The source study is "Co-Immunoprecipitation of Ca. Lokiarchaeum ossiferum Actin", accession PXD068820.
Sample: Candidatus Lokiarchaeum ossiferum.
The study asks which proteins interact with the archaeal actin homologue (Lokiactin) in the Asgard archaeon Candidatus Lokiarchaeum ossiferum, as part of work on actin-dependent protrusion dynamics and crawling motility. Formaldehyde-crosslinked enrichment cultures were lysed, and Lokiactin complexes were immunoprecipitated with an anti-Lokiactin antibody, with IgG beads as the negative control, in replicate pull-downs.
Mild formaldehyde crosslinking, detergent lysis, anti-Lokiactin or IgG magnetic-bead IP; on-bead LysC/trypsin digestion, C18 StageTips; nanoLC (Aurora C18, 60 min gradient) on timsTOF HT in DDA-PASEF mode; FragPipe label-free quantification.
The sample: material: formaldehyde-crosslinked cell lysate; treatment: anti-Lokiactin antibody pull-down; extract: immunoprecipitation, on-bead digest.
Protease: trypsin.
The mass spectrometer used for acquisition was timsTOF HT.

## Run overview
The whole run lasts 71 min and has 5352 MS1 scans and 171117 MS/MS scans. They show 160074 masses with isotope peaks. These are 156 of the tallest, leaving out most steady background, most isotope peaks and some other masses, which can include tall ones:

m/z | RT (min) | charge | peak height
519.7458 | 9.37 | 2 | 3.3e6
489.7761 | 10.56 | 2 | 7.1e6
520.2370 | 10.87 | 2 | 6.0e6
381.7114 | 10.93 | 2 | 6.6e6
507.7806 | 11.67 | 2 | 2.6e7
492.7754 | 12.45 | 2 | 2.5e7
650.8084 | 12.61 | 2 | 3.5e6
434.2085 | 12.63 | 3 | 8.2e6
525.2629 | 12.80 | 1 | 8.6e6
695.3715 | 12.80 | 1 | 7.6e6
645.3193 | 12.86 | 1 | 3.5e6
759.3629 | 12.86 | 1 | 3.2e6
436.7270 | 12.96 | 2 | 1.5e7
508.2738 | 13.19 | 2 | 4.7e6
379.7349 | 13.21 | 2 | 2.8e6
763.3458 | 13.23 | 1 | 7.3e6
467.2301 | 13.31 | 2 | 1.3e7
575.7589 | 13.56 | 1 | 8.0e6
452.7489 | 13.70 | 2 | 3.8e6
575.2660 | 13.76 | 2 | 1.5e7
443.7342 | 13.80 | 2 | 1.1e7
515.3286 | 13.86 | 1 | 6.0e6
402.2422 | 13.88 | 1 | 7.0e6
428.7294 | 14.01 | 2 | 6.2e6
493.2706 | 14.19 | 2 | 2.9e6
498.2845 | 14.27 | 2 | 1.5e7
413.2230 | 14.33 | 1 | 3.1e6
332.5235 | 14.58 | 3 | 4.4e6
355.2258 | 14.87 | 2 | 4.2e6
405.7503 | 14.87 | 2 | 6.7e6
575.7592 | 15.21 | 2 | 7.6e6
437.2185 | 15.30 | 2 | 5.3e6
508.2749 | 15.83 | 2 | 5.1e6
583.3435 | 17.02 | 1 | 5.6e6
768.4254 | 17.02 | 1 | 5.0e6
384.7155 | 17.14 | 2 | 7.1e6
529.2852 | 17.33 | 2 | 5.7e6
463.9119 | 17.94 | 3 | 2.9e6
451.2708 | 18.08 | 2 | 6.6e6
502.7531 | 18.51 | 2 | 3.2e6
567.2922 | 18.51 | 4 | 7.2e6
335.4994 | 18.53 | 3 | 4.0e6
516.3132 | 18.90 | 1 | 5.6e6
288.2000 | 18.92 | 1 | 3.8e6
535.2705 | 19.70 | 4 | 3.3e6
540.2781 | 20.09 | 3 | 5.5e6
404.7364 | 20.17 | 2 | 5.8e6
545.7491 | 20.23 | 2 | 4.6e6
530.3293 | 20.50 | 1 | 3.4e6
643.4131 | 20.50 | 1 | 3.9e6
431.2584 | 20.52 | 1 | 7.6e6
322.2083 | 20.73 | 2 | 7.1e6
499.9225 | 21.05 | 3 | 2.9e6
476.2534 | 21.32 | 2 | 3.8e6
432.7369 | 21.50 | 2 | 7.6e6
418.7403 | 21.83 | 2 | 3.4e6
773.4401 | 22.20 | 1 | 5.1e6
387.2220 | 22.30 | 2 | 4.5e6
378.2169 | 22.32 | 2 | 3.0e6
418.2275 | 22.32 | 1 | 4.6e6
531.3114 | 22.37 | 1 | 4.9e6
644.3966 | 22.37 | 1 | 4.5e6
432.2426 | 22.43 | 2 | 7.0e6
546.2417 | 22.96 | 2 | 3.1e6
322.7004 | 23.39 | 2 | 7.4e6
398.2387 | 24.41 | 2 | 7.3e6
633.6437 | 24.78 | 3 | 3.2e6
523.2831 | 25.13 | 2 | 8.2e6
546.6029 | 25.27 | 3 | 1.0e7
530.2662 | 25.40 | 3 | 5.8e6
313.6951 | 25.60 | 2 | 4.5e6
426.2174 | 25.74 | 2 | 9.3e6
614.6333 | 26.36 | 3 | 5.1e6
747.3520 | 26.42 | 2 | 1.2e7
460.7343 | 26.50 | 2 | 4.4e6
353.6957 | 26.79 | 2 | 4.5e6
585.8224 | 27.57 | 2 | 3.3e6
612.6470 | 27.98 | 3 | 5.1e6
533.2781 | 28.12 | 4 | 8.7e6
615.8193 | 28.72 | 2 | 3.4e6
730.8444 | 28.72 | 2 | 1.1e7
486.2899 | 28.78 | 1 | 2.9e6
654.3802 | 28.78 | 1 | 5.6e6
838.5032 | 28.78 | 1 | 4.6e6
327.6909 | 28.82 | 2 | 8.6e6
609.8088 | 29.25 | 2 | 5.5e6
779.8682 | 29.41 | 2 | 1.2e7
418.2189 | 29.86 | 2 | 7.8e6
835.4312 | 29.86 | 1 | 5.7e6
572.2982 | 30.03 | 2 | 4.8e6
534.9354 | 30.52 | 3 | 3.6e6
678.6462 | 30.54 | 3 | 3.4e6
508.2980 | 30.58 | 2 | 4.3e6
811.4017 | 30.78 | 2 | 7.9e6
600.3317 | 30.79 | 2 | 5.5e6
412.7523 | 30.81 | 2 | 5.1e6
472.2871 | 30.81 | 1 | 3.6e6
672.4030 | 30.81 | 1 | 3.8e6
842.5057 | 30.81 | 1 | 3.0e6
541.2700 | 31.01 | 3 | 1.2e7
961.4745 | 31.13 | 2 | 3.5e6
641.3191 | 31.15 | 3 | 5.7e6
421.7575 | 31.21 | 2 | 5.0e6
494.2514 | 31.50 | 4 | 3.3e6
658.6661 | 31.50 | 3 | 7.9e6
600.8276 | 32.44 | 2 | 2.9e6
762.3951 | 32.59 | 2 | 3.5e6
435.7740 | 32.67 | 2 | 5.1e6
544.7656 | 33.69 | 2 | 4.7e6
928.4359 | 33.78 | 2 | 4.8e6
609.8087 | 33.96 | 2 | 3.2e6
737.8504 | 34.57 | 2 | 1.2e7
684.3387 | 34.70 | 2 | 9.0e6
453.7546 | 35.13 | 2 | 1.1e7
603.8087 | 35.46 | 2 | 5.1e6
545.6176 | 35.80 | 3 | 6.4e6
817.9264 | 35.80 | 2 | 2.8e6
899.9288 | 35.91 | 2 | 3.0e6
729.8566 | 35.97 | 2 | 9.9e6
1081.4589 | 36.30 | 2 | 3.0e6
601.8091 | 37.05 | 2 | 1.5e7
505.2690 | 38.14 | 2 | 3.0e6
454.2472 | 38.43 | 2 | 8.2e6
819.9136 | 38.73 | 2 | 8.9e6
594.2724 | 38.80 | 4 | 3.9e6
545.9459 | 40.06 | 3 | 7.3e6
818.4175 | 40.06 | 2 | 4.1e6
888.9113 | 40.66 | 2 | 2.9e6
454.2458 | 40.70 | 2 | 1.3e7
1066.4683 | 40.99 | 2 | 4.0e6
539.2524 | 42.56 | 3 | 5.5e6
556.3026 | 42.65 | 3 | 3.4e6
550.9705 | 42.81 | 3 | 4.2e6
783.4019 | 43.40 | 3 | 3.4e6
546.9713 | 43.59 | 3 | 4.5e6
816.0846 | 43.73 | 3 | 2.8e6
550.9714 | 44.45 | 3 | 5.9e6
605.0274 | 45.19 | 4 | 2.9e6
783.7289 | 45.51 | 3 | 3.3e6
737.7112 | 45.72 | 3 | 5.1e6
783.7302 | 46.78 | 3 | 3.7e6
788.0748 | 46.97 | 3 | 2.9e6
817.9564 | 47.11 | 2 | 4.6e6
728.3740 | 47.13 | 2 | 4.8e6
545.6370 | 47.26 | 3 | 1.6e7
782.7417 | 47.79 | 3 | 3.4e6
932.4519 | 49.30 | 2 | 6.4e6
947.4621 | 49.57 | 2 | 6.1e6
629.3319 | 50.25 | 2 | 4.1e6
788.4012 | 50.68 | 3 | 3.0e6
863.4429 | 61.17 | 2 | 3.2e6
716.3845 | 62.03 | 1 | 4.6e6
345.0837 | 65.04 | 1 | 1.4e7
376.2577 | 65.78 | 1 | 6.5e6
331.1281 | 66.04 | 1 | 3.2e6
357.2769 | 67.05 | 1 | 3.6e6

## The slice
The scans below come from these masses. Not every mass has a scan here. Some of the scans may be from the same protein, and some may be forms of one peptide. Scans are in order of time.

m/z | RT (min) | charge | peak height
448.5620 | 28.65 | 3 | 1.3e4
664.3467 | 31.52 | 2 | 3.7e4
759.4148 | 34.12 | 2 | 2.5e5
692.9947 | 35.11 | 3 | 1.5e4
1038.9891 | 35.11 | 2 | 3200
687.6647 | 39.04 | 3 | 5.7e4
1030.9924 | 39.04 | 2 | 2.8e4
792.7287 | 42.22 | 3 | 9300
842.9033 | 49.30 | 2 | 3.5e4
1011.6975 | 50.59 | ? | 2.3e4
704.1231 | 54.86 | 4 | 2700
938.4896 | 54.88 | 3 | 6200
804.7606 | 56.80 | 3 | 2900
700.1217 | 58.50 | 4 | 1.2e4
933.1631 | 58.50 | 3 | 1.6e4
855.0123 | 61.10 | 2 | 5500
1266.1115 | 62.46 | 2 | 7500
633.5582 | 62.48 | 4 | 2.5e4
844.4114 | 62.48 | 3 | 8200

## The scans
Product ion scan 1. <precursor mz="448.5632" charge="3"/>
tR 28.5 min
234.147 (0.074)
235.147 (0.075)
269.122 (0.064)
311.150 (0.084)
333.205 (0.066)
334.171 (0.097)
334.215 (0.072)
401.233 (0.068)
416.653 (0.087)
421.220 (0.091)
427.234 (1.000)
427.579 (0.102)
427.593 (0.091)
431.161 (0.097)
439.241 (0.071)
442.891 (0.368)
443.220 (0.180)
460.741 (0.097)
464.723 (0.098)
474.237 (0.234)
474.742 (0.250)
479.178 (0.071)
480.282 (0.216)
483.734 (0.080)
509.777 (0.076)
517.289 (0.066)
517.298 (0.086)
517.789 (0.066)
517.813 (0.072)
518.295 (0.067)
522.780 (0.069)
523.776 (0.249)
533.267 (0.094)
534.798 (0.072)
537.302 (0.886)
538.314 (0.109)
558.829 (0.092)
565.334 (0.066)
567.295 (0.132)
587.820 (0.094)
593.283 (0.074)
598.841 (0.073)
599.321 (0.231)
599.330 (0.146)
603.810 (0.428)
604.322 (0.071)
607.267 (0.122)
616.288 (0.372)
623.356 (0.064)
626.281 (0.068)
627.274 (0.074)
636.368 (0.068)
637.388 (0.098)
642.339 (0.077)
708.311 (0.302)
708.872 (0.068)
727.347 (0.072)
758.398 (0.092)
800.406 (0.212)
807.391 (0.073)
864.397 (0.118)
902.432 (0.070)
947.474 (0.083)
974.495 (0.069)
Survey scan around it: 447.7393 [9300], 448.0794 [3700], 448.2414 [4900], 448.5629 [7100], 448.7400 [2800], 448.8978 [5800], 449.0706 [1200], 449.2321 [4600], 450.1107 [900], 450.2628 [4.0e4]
Peaks accounted for:
y2 +SK: 234.147
y4 +FV: 480.282
y5 +G: 537.302
y6 +V: 636.368
y9²⁺ +PGS: 439.241
y10²⁺ +R: 517.289
b5²⁺: 311.150
b6 +S: 708.311
b7 +V: 807.391
b8 +G: 864.397
b8-CH4SO: 800.406
b9-CH4SO: 947.474
prec-NH3³⁺: 442.891
y10²⁺ 13C: 517.789
y10²⁺ 13C2: 518.295
Call: M(ox)YRPGSVGFVSK
How sure: 99%
Source protein: ATP citrate synthase (NEF87_000072, A0ABY6HJT3)

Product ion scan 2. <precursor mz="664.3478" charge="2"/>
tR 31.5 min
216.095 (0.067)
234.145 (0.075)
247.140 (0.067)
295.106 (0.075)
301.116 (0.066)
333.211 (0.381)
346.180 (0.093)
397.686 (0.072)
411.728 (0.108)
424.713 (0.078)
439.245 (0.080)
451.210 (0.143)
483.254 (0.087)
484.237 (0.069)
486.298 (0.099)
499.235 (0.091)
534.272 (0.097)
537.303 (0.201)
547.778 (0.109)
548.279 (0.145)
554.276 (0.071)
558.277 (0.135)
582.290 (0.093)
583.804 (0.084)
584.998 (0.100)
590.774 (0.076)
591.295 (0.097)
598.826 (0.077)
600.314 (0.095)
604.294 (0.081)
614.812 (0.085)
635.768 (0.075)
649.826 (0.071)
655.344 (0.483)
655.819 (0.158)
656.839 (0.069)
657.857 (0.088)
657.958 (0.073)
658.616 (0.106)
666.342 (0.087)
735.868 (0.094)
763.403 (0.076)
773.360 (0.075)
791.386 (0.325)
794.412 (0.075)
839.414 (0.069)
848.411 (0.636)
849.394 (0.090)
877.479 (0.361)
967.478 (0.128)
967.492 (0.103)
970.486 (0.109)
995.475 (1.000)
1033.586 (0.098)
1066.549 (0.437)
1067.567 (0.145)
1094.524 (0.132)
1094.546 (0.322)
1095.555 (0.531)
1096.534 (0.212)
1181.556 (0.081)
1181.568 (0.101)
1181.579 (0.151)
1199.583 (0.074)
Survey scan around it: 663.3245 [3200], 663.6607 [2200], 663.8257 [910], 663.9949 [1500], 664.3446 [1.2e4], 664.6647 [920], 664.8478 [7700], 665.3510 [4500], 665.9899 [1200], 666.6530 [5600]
Against scan 1, the neutral mass is about 15.99 Da lighter. The peaks in common include that scan's y2, y5 and y9²⁺. Moved by the same mass: scan 1's b7 to 791.386, b8 to 848.411.
Peaks accounted for:
y2 +SK: 234.145
y3 +V: 333.211
y5 +GF: 537.303
y9: 877.479
y9²⁺: 439.245
y10 +R: 1033.586
y11²⁺ +Y: 598.826
b2 +MY: 295.106
b3 +R: 451.210
b7: 791.386
b8 +G: 848.411
b8²⁺: 424.713
b9 +F: 995.475
b10 +V: 1094.546
b10²⁺: 547.778
b11 +S: 1181.579
b11²⁺: 591.295
y8-NH3: 763.403
b11-H2O²⁺: 582.290
a9: 967.478
a10: 1066.549
prec-H2O²⁺: 655.344
b10²⁺ 13C: 548.279
Call: MYRPGSVGFVSK
How sure: 99%
Source protein: ATP citrate synthase (NEF87_000072, A0ABY6HJT3)

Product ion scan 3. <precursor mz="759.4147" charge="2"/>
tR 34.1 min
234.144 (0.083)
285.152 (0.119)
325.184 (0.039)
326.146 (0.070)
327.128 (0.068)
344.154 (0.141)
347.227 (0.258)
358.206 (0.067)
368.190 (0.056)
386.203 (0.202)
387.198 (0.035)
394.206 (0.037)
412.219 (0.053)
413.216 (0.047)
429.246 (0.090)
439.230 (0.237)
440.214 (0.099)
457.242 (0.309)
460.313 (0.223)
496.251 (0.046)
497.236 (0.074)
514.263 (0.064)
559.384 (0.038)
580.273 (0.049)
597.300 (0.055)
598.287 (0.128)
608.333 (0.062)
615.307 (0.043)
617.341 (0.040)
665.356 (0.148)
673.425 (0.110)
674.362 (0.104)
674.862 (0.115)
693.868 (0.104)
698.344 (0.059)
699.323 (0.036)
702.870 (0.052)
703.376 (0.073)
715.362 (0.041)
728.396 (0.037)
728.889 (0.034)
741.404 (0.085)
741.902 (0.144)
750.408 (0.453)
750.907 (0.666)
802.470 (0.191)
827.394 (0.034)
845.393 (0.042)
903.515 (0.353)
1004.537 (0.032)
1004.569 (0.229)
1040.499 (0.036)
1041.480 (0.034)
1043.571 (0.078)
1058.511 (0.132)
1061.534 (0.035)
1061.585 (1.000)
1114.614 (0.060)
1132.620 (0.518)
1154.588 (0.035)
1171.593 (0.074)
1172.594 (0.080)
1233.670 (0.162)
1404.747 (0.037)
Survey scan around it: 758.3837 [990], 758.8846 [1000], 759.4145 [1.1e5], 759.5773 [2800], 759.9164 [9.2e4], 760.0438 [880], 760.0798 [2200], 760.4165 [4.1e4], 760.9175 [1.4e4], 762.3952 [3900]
Peaks accounted for:
y2 +SK: 234.144
y3 +L: 347.227
y4 +I: 460.313
y5 +V: 559.384
y6 +N: 673.425
y7 +E: 802.470
y8 +T: 903.515
y9 +T: 1004.569
y10 +G: 1061.585
y11 +A: 1132.620
y12 +T: 1233.670
y12²⁺: 617.341
y13²⁺ +N: 674.362
y14 +G: 1404.747
y14²⁺: 702.870
b3 +IGN: 285.152
b4 +T: 386.203
b5 +A: 457.242
b6 +G: 514.263
b7 +T: 615.307
b9 +TE: 845.393
b11 +NV: 1058.511
b12 +I: 1171.593
y10-H2O: 1043.571
y11-H2O: 1114.614
y12-H2O²⁺: 608.333
y13-H2O²⁺: 665.356
y14-H2O²⁺: 693.868
b4-H2O: 368.190
b5-H2O: 439.230
b5-NH3: 440.214
b6-H2O: 496.251
b6-NH3: 497.236
b7-H2O: 597.300
b7-NH3: 598.287
b8-H2O: 698.344
b8-NH3: 699.323
b9-H2O: 827.394
b11-H2O: 1040.499
b11-NH3: 1041.480
b12-NH3: 1154.588
a4: 358.206
a5: 429.246
prec-H2O²⁺: 750.408
prec-NH3²⁺: 750.907
int GNTA: 344.154
y13²⁺ 13C: 674.862
y14²⁺ 13C: 703.376
b12 13C: 1172.594
Call: IGNTAGTTENVILSK
How sure: 99%
Source protein: ATP citrate synthase (NEF87_000072, A0ABY6HJT3)

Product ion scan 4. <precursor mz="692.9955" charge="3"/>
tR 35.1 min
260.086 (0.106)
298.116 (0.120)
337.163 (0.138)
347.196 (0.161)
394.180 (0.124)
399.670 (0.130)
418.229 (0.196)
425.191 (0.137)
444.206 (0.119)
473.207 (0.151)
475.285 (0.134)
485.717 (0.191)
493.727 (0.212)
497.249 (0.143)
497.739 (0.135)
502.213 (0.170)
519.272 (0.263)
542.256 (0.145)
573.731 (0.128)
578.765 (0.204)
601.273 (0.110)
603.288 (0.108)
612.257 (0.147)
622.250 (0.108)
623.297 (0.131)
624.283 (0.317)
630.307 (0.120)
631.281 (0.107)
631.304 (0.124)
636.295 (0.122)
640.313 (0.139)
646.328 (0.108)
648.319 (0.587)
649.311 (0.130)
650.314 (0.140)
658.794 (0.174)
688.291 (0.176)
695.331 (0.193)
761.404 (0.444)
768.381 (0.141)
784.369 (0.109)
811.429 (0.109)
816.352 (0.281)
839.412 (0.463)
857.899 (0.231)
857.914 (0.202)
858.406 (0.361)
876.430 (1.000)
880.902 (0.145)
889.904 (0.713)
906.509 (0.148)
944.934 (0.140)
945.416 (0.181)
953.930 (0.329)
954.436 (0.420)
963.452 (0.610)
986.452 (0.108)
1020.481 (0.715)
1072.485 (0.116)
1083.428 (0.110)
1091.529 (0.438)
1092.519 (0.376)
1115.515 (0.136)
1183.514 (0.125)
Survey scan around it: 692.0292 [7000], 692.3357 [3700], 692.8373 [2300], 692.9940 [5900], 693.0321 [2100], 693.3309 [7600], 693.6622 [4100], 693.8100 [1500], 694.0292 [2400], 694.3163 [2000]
Peaks accounted for:
y3 +EAK: 347.196
y4 +A: 418.229
y5 +T: 519.272
y6 +E: 648.319
y7 +L: 761.404
y8 +D: 876.430
y9 +S: 963.452
y10 +G: 1020.481
y11 +A: 1091.529
y18²⁺: 889.904
y19²⁺ +Q: 953.930
y19³⁺: 636.295
b6: 640.313
b8 +AG: 768.381
b9 +A: 839.412
b10 +M(ox): 986.452
b10²⁺: 493.727
b13²⁺ +AGS: 601.273
b14²⁺ +D: 658.794
y6-H2O: 630.307
y6-NH3: 631.304
y8-H2O: 858.406
y18-CH4SO²⁺: 857.899
y18-H2O²⁺: 880.902
y19-H2O²⁺: 944.934
y19-NH3²⁺: 945.416
b6-NH3: 623.297
b13-H2O: 1183.514
int GSD: 260.086
int HAGA: 337.163
y19²⁺ 13C: 954.436
Call: GLQFGHAGAM(ox)AGSDLETAEAK
How sure: 99%
Source protein: ATP citrate synthase (NEF87_000072, A0ABY6HJT3)

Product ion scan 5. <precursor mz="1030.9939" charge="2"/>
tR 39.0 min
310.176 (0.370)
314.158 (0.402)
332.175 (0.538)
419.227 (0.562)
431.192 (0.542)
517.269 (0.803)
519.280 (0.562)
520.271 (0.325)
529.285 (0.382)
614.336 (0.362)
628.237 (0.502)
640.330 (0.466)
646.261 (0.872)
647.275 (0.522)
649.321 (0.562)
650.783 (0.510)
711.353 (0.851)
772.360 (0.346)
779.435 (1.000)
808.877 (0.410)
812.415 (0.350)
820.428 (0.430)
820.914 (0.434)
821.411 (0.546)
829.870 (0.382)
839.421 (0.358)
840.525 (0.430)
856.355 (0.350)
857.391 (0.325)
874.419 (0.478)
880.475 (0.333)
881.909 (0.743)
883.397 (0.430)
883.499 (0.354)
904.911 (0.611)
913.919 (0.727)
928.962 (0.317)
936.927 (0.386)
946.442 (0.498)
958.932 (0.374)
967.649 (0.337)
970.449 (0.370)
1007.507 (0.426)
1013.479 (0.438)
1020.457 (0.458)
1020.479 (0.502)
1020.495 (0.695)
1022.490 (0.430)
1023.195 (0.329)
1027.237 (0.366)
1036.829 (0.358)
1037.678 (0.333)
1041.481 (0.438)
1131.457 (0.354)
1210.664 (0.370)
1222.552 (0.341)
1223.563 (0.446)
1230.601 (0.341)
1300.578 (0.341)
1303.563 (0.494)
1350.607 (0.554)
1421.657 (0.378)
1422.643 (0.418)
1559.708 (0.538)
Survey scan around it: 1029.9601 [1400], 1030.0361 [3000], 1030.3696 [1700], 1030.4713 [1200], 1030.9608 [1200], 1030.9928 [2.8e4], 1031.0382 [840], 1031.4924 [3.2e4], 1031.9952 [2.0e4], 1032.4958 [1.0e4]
Relative to scan 4, this peptide measures about 15.99 Da lighter. The peaks in common include scan 4's b9, y5 and y10. Shifted by that mass, divided by the ion's charge: that scan's b10 to 970.449, b14²⁺ to 650.783, y18²⁺ to 881.909.
Peaks accounted for:
y5: 519.280
y10: 1020.479
y12 +MA: 1222.552
y14 +GA: 1350.607
y15 +A: 1421.657
y18²⁺ +FGH: 881.909
b6: 640.330
b7 +A: 711.353
b9 +GA: 839.421
b10 +M: 970.449
b11 +A: 1041.481
b14 +GSD: 1300.578
b14²⁺: 650.783
y9-NH3: 946.442
y19-H2O²⁺: 936.927
b9-H2O: 821.411
b19-NH3²⁺: 913.919
prec-NH3²⁺: 1022.490
y12 13C: 1223.563
Call: GLQFGHAGAMAGSDLETAEAK
How sure: 90%
Source protein: ATP citrate synthase (NEF87_000072, A0ABY6HJT3)

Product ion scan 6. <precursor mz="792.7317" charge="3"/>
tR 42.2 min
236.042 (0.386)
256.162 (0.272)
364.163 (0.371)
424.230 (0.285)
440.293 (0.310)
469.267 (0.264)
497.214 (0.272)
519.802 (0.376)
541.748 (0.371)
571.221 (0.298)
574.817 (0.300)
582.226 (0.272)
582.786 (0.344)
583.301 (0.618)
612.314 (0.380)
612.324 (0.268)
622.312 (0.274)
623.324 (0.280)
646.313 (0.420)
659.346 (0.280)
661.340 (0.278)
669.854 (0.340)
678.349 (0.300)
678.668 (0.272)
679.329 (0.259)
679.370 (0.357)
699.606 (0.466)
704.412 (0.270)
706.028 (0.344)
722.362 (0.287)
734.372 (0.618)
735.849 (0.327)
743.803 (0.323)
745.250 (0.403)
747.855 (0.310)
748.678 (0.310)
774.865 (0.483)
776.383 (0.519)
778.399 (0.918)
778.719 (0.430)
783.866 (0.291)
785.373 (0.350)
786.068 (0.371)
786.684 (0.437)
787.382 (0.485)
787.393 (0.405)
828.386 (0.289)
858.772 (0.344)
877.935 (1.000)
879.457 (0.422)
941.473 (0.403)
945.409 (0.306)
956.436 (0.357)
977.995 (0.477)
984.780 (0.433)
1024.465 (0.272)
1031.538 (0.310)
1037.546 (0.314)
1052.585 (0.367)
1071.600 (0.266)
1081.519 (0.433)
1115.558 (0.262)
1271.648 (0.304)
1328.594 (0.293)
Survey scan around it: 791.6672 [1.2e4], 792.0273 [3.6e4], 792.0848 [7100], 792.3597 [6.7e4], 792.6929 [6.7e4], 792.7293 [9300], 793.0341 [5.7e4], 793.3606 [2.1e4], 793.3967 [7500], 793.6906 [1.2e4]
Peaks accounted for: no ion series assigned
Call: not identified

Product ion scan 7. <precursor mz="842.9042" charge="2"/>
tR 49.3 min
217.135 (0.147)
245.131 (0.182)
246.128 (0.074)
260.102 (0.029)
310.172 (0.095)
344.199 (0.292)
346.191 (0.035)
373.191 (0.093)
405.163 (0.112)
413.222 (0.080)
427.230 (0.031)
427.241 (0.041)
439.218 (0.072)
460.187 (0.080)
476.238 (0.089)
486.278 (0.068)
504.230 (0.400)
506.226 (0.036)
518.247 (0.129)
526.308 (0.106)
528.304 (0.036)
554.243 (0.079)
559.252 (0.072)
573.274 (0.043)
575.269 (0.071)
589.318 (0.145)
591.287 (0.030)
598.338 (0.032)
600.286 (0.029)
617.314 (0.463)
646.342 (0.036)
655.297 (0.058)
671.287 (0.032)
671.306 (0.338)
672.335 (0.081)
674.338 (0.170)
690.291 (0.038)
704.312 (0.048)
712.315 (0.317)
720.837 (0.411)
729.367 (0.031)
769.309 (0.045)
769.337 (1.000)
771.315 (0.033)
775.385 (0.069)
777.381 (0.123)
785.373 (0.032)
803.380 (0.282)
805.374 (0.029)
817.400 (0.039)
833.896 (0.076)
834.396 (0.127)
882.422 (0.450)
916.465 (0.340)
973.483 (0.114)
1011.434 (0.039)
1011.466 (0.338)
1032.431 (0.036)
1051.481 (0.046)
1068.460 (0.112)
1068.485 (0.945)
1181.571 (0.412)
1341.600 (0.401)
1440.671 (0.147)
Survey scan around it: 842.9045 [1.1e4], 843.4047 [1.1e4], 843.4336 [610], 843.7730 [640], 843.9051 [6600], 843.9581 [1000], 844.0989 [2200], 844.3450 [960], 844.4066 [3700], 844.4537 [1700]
Peaks accounted for:
y2 +YK: 310.172
y3 +E: 439.218
y4 +D: 554.243
y5 +T: 655.297
y6 +G: 712.315
y7 +G: 769.337
y8 +I: 882.422
y9 +E: 1011.466
y10 +G: 1068.485
y11 +L: 1181.571
y11²⁺: 591.287
y12 +C(cam): 1341.600
y12²⁺: 671.306
y13 +V: 1440.671
y13²⁺: 720.837
y14²⁺ +L: 777.381
b2 +ML: 245.131
b3 +V: 344.199
b4 +C(cam): 504.230
b5 +L: 617.314
b6 +G: 674.338
b7 +E: 803.380
b8 +I: 916.465
b9 +G: 973.483
b7-H2O: 785.373
a2: 217.135
a4: 476.238
a5: 589.318
a6: 646.342
a7: 775.385
prec-H2O²⁺: 833.896
prec-NH3²⁺: 834.396
int LVC(cam): 373.191
int C(cam)LGE: 460.187
int LVC(cam)L: 486.278
Call: MLVC(cam)LGEIGGTDEYK
How sure: 99%
Source protein: ATP citrate synthase (NEF87_000072, A0ABY6HJT3)

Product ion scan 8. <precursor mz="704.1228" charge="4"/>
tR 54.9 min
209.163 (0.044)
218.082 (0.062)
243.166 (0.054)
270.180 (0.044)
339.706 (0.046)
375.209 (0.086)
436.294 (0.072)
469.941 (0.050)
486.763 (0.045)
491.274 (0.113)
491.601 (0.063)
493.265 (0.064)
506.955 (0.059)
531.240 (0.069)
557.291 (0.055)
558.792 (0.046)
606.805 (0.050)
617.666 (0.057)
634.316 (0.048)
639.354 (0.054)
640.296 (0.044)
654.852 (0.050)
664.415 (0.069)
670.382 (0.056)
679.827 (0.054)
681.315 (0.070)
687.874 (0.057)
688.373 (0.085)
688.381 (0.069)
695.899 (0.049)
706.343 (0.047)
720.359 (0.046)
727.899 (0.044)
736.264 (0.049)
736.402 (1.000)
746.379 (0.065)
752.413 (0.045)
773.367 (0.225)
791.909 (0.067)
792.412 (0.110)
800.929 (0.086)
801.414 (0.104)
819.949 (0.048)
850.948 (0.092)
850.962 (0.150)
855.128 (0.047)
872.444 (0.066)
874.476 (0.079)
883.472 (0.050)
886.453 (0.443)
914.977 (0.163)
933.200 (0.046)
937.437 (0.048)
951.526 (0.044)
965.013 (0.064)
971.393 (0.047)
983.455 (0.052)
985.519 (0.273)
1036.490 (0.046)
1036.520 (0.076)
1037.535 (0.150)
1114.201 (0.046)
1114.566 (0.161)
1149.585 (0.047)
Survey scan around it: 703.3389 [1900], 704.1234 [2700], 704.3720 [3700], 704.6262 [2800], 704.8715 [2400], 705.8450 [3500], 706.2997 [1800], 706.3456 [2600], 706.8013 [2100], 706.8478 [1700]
Peaks accounted for:
y7: 792.412
y9 +PM(ox): 1036.520
y10 +I: 1149.585
y11²⁺ +K: 639.354
y12²⁺ +P: 687.874
y13²⁺ +P: 736.402
y13³⁺: 491.274
y14²⁺ +E: 800.929
y16²⁺ +EV: 914.977
b7: 773.367
b8 +I: 886.453
b9 +V: 985.519
b9²⁺: 493.265
b10 +E: 1114.566
b13²⁺ +VEP: 720.359
y2-NH3: 243.166
y13-NH3²⁺: 727.899
y14-H2O²⁺: 791.909
int PPKI: 436.294
y12²⁺ 13C: 688.373
y12²⁺ 13C: 688.381
Call: SEGKIEEIVEVEPPKIPM(ox)DFAQALK
How sure: 90%
Source protein: ATP citrate synthase (NEF87_000072, A0ABY6HJT3)

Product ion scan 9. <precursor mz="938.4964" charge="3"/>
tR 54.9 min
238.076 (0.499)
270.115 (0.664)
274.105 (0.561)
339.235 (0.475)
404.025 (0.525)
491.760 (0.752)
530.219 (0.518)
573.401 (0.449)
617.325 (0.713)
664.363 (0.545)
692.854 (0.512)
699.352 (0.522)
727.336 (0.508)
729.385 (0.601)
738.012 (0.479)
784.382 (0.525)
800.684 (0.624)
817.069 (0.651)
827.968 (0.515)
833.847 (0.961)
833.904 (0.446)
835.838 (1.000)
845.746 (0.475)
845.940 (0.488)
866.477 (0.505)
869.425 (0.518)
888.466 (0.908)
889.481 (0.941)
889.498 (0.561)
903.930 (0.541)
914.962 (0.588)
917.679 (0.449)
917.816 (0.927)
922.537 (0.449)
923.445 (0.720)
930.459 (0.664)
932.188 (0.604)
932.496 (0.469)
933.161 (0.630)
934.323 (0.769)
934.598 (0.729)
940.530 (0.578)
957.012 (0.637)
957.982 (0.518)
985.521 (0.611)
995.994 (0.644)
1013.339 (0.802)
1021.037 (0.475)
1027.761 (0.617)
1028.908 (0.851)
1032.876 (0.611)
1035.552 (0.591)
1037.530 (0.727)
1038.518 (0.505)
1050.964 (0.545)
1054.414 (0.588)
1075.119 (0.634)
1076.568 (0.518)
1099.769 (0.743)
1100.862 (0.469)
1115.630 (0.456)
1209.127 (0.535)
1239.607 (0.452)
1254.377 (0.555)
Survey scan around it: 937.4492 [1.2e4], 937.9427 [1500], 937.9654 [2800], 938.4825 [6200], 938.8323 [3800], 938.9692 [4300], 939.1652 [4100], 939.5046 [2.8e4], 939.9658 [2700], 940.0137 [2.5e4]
Peaks accounted for: no ion series assigned
Call: unassigned

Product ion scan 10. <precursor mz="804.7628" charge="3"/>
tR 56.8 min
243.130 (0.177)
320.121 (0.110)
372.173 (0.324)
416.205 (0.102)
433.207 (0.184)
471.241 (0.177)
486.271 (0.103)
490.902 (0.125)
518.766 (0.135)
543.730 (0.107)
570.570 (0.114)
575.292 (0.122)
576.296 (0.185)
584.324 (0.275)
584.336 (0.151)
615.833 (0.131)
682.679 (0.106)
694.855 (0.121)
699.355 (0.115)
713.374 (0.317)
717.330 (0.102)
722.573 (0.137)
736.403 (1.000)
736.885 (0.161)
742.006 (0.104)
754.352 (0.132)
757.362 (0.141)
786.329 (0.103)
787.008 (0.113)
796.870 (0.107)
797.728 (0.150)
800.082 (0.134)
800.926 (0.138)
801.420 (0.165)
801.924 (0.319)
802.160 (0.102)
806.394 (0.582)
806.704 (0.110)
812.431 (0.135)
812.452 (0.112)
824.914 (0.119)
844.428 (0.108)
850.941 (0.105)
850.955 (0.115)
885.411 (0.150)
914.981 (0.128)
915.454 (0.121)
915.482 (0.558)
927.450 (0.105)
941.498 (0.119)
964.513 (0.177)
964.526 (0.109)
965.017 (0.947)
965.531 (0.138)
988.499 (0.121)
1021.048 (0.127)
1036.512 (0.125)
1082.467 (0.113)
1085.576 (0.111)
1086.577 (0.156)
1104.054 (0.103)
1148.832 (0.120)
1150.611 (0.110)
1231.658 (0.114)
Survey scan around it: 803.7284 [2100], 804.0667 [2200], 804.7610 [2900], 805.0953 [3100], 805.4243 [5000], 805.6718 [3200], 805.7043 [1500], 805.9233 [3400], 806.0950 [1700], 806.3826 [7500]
Against scan 8, this peptide measures about 401.20 Da lighter. Recurring here: that scan's y9, y13²⁺, y14²⁺ and y16²⁺. Shifted by that mass: scan 8's b7 to 372.173 (b3 here), b9 to 584.324 (b5 here), b10 to 713.374 (b6 here).
Peaks accounted for:
y9: 1036.512
y9²⁺: 518.766
y10²⁺ +I: 575.292
y13²⁺ +PPK: 736.403
y14²⁺ +E: 800.926
y16²⁺ +EV: 914.981
y17²⁺ +V: 964.513
y18²⁺ +I: 1021.048
y19²⁺ +E: 1085.576
b2 +IE: 243.130
b3 +E: 372.173
b5 +IV: 584.324
b6 +E: 713.374
b7 +V: 812.431
b8 +E: 941.498
b14-H2O²⁺: 801.924
int EEIV: 471.241
int KIPM(ox): 486.271
Call: IEEIVEVEPPKIPM(ox)DFAQALK
How sure: 90%
Source protein: ATP citrate synthase (NEF87_000072, A0ABY6HJT3)

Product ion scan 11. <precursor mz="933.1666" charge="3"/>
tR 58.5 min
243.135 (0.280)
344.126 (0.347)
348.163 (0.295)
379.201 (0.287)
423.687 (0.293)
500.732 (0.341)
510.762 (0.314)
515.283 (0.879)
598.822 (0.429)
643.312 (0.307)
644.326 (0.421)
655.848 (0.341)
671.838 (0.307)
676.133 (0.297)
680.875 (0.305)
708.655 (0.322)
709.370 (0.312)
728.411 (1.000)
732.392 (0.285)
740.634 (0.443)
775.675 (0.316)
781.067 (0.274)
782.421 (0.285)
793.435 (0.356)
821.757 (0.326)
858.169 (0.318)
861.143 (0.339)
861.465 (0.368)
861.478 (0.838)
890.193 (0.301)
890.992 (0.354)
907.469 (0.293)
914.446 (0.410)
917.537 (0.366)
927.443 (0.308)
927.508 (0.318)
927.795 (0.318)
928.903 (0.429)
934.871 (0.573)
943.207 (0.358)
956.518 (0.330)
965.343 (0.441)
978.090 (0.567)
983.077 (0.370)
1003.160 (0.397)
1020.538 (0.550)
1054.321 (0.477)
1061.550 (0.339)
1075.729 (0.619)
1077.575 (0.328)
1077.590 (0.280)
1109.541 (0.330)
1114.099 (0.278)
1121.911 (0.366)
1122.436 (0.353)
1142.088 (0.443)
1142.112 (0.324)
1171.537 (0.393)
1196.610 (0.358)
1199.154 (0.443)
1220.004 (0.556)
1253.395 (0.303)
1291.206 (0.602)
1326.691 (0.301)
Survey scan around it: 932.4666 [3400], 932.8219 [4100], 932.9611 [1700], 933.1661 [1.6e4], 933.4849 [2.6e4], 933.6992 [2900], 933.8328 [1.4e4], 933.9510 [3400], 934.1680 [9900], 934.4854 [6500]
Peaks accounted for:
y9: 1020.538
y9²⁺: 510.762
y13²⁺: 728.411
y17²⁺: 956.518
y19²⁺ +EI: 1077.575
y20²⁺ +E: 1142.112
y23²⁺ +GKI: 1291.206
y23³⁺: 861.143
b5: 515.283
b6 +E: 644.326
b12²⁺: 671.838
b11-NH3: 1196.610
int PMD: 344.126
y23³⁺ 13C: 861.478
Call: SEGKIEEIVEVEPPKIPMDFAQALK
How sure: 90%
Source protein: ATP citrate synthase (NEF87_000072, A0ABY6HJT3)

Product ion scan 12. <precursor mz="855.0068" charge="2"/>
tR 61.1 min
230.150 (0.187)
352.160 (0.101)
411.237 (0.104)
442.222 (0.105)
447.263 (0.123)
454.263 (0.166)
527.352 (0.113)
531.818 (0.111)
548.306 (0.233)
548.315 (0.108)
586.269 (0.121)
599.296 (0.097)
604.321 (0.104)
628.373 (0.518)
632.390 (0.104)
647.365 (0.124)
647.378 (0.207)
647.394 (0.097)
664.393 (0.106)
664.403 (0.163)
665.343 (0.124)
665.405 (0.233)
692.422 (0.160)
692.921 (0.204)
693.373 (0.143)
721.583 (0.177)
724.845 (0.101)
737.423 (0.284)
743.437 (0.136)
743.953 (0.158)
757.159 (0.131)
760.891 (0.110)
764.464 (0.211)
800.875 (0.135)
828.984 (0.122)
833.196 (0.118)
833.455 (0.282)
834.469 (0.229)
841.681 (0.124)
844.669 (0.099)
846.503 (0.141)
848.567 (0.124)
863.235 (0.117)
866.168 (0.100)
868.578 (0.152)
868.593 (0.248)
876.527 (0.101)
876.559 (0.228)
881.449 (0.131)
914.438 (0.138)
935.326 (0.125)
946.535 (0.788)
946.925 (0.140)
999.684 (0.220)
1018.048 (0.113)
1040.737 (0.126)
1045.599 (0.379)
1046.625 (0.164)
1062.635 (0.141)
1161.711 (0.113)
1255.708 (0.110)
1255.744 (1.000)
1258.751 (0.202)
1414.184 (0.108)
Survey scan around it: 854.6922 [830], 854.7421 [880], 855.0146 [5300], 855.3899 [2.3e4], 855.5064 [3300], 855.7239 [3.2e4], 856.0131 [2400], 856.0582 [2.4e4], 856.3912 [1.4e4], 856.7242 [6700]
Peaks accounted for:
y5: 447.263
y6 +T: 548.306
y7 +V: 647.378
y8 +W: 833.455
y9 +I: 946.535
y10 +V: 1045.599
y12 +PL: 1255.744
y12²⁺: 628.373
y13²⁺ +K: 692.422
b4: 454.263
b6 +PL: 664.403
b8 +VI: 876.559
b9 +W: 1062.635
b9²⁺: 531.818
b10 +V: 1161.711
b14-H2O²⁺: 737.423
a8: 848.567
prec-NH3²⁺: 846.503
int TK: 230.150
y13²⁺ 13C: 692.921
Call: (pyro)-QITKPLVIWVTGTAAK
How sure: 99%
Source protein: ATP citrate synthase (NEF87_000072, A0ABY6HJT3)

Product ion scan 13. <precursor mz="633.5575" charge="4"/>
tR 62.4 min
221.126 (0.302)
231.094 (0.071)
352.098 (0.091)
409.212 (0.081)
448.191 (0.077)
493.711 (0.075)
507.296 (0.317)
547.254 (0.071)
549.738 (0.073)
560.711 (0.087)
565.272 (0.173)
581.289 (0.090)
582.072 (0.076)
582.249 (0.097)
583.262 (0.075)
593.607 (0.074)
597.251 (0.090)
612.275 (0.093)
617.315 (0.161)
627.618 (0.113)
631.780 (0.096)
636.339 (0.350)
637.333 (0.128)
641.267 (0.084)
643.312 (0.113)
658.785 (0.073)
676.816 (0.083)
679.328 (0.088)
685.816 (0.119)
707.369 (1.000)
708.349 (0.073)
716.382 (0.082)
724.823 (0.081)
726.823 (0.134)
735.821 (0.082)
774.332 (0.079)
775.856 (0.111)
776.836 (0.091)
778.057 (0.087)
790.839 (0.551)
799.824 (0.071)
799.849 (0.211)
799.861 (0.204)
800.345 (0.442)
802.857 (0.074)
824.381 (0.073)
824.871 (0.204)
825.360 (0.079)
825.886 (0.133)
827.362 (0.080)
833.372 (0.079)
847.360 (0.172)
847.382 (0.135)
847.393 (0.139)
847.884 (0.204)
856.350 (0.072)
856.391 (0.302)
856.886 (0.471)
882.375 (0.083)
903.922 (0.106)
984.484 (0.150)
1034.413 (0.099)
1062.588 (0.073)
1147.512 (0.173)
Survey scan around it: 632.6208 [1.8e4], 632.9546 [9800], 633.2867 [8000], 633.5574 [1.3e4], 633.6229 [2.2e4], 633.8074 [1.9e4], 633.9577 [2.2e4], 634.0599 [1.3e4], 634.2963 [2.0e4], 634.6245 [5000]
Peaks accounted for:
y4: 507.296
y5 +E: 636.339
y6 +A: 707.369
y9 +ELI: 1062.588
b6: 565.272
b15²⁺: 799.849
b16²⁺ +L: 856.391
b5-H2O: 448.191
b6-H2O: 547.254
b15-H2O²⁺: 790.839
b16-H2O²⁺: 847.382
b17-H2O²⁺: 903.922
b16-H2O²⁺ 13C: 847.884
b16²⁺ 13C: 856.886
Call: EAGAHVPSTYDHFGELIAEVFNK
How sure: 90%
Source protein: ATP citrate synthase (NEF87_000072, A0ABY6HJT3)

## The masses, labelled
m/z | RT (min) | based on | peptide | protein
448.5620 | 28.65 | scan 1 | M(ox)YRPGSVGFVSK | ATP citrate synthase (A0ABY6HJT3)
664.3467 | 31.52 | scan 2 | MYRPGSVGFVSK | ATP citrate synthase (A0ABY6HJT3)
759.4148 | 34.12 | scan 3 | IGNTAGTTENVILSK | ATP citrate synthase (A0ABY6HJT3)
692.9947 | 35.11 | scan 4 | GLQFGHAGAM(ox)AGSDLETAEAK | ATP citrate synthase (A0ABY6HJT3)
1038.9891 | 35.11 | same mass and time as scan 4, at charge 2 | GLQFGHAGAM(ox)AGSDLETAEAK | ATP citrate synthase (A0ABY6HJT3)
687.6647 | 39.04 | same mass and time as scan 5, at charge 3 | GLQFGHAGAMAGSDLETAEAK | ATP citrate synthase (A0ABY6HJT3)
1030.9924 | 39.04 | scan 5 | GLQFGHAGAMAGSDLETAEAK | ATP citrate synthase (A0ABY6HJT3)
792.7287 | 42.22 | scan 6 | unlabelled | -
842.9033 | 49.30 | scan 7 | MLVC(cam)LGEIGGTDEYK | ATP citrate synthase (A0ABY6HJT3)
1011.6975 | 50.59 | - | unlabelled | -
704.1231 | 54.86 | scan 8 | SEGKIEEIVEVEPPKIPM(ox)DFAQALK | ATP citrate synthase (A0ABY6HJT3)
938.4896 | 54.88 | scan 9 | unlabelled | -
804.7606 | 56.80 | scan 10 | IEEIVEVEPPKIPM(ox)DFAQALK | ATP citrate synthase (A0ABY6HJT3)
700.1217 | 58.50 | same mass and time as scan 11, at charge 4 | SEGKIEEIVEVEPPKIPMDFAQALK | ATP citrate synthase (A0ABY6HJT3)
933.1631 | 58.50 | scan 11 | SEGKIEEIVEVEPPKIPMDFAQALK | ATP citrate synthase (A0ABY6HJT3)
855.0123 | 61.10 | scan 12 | (pyro)-QITKPLVIWVTGTAAK | ATP citrate synthase (A0ABY6HJT3)
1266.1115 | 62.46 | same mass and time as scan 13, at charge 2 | EAGAHVPSTYDHFGELIAEVFNK | ATP citrate synthase (A0ABY6HJT3)
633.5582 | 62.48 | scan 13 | EAGAHVPSTYDHFGELIAEVFNK | ATP citrate synthase (A0ABY6HJT3)
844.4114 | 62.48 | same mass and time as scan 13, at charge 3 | EAGAHVPSTYDHFGELIAEVFNK | ATP citrate synthase (A0ABY6HJT3)

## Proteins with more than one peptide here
- Scans 1, 2, 3, 4, 5, 7, 8, 10, 11, 12 and 13: 8 peptides of ATP citrate synthase (NEF87_000072, A0ABY6HJT3). These scans cover residues 152-178, 228-242, 251-266, 271-291, 297-319 and 322-346 of its 610 residues.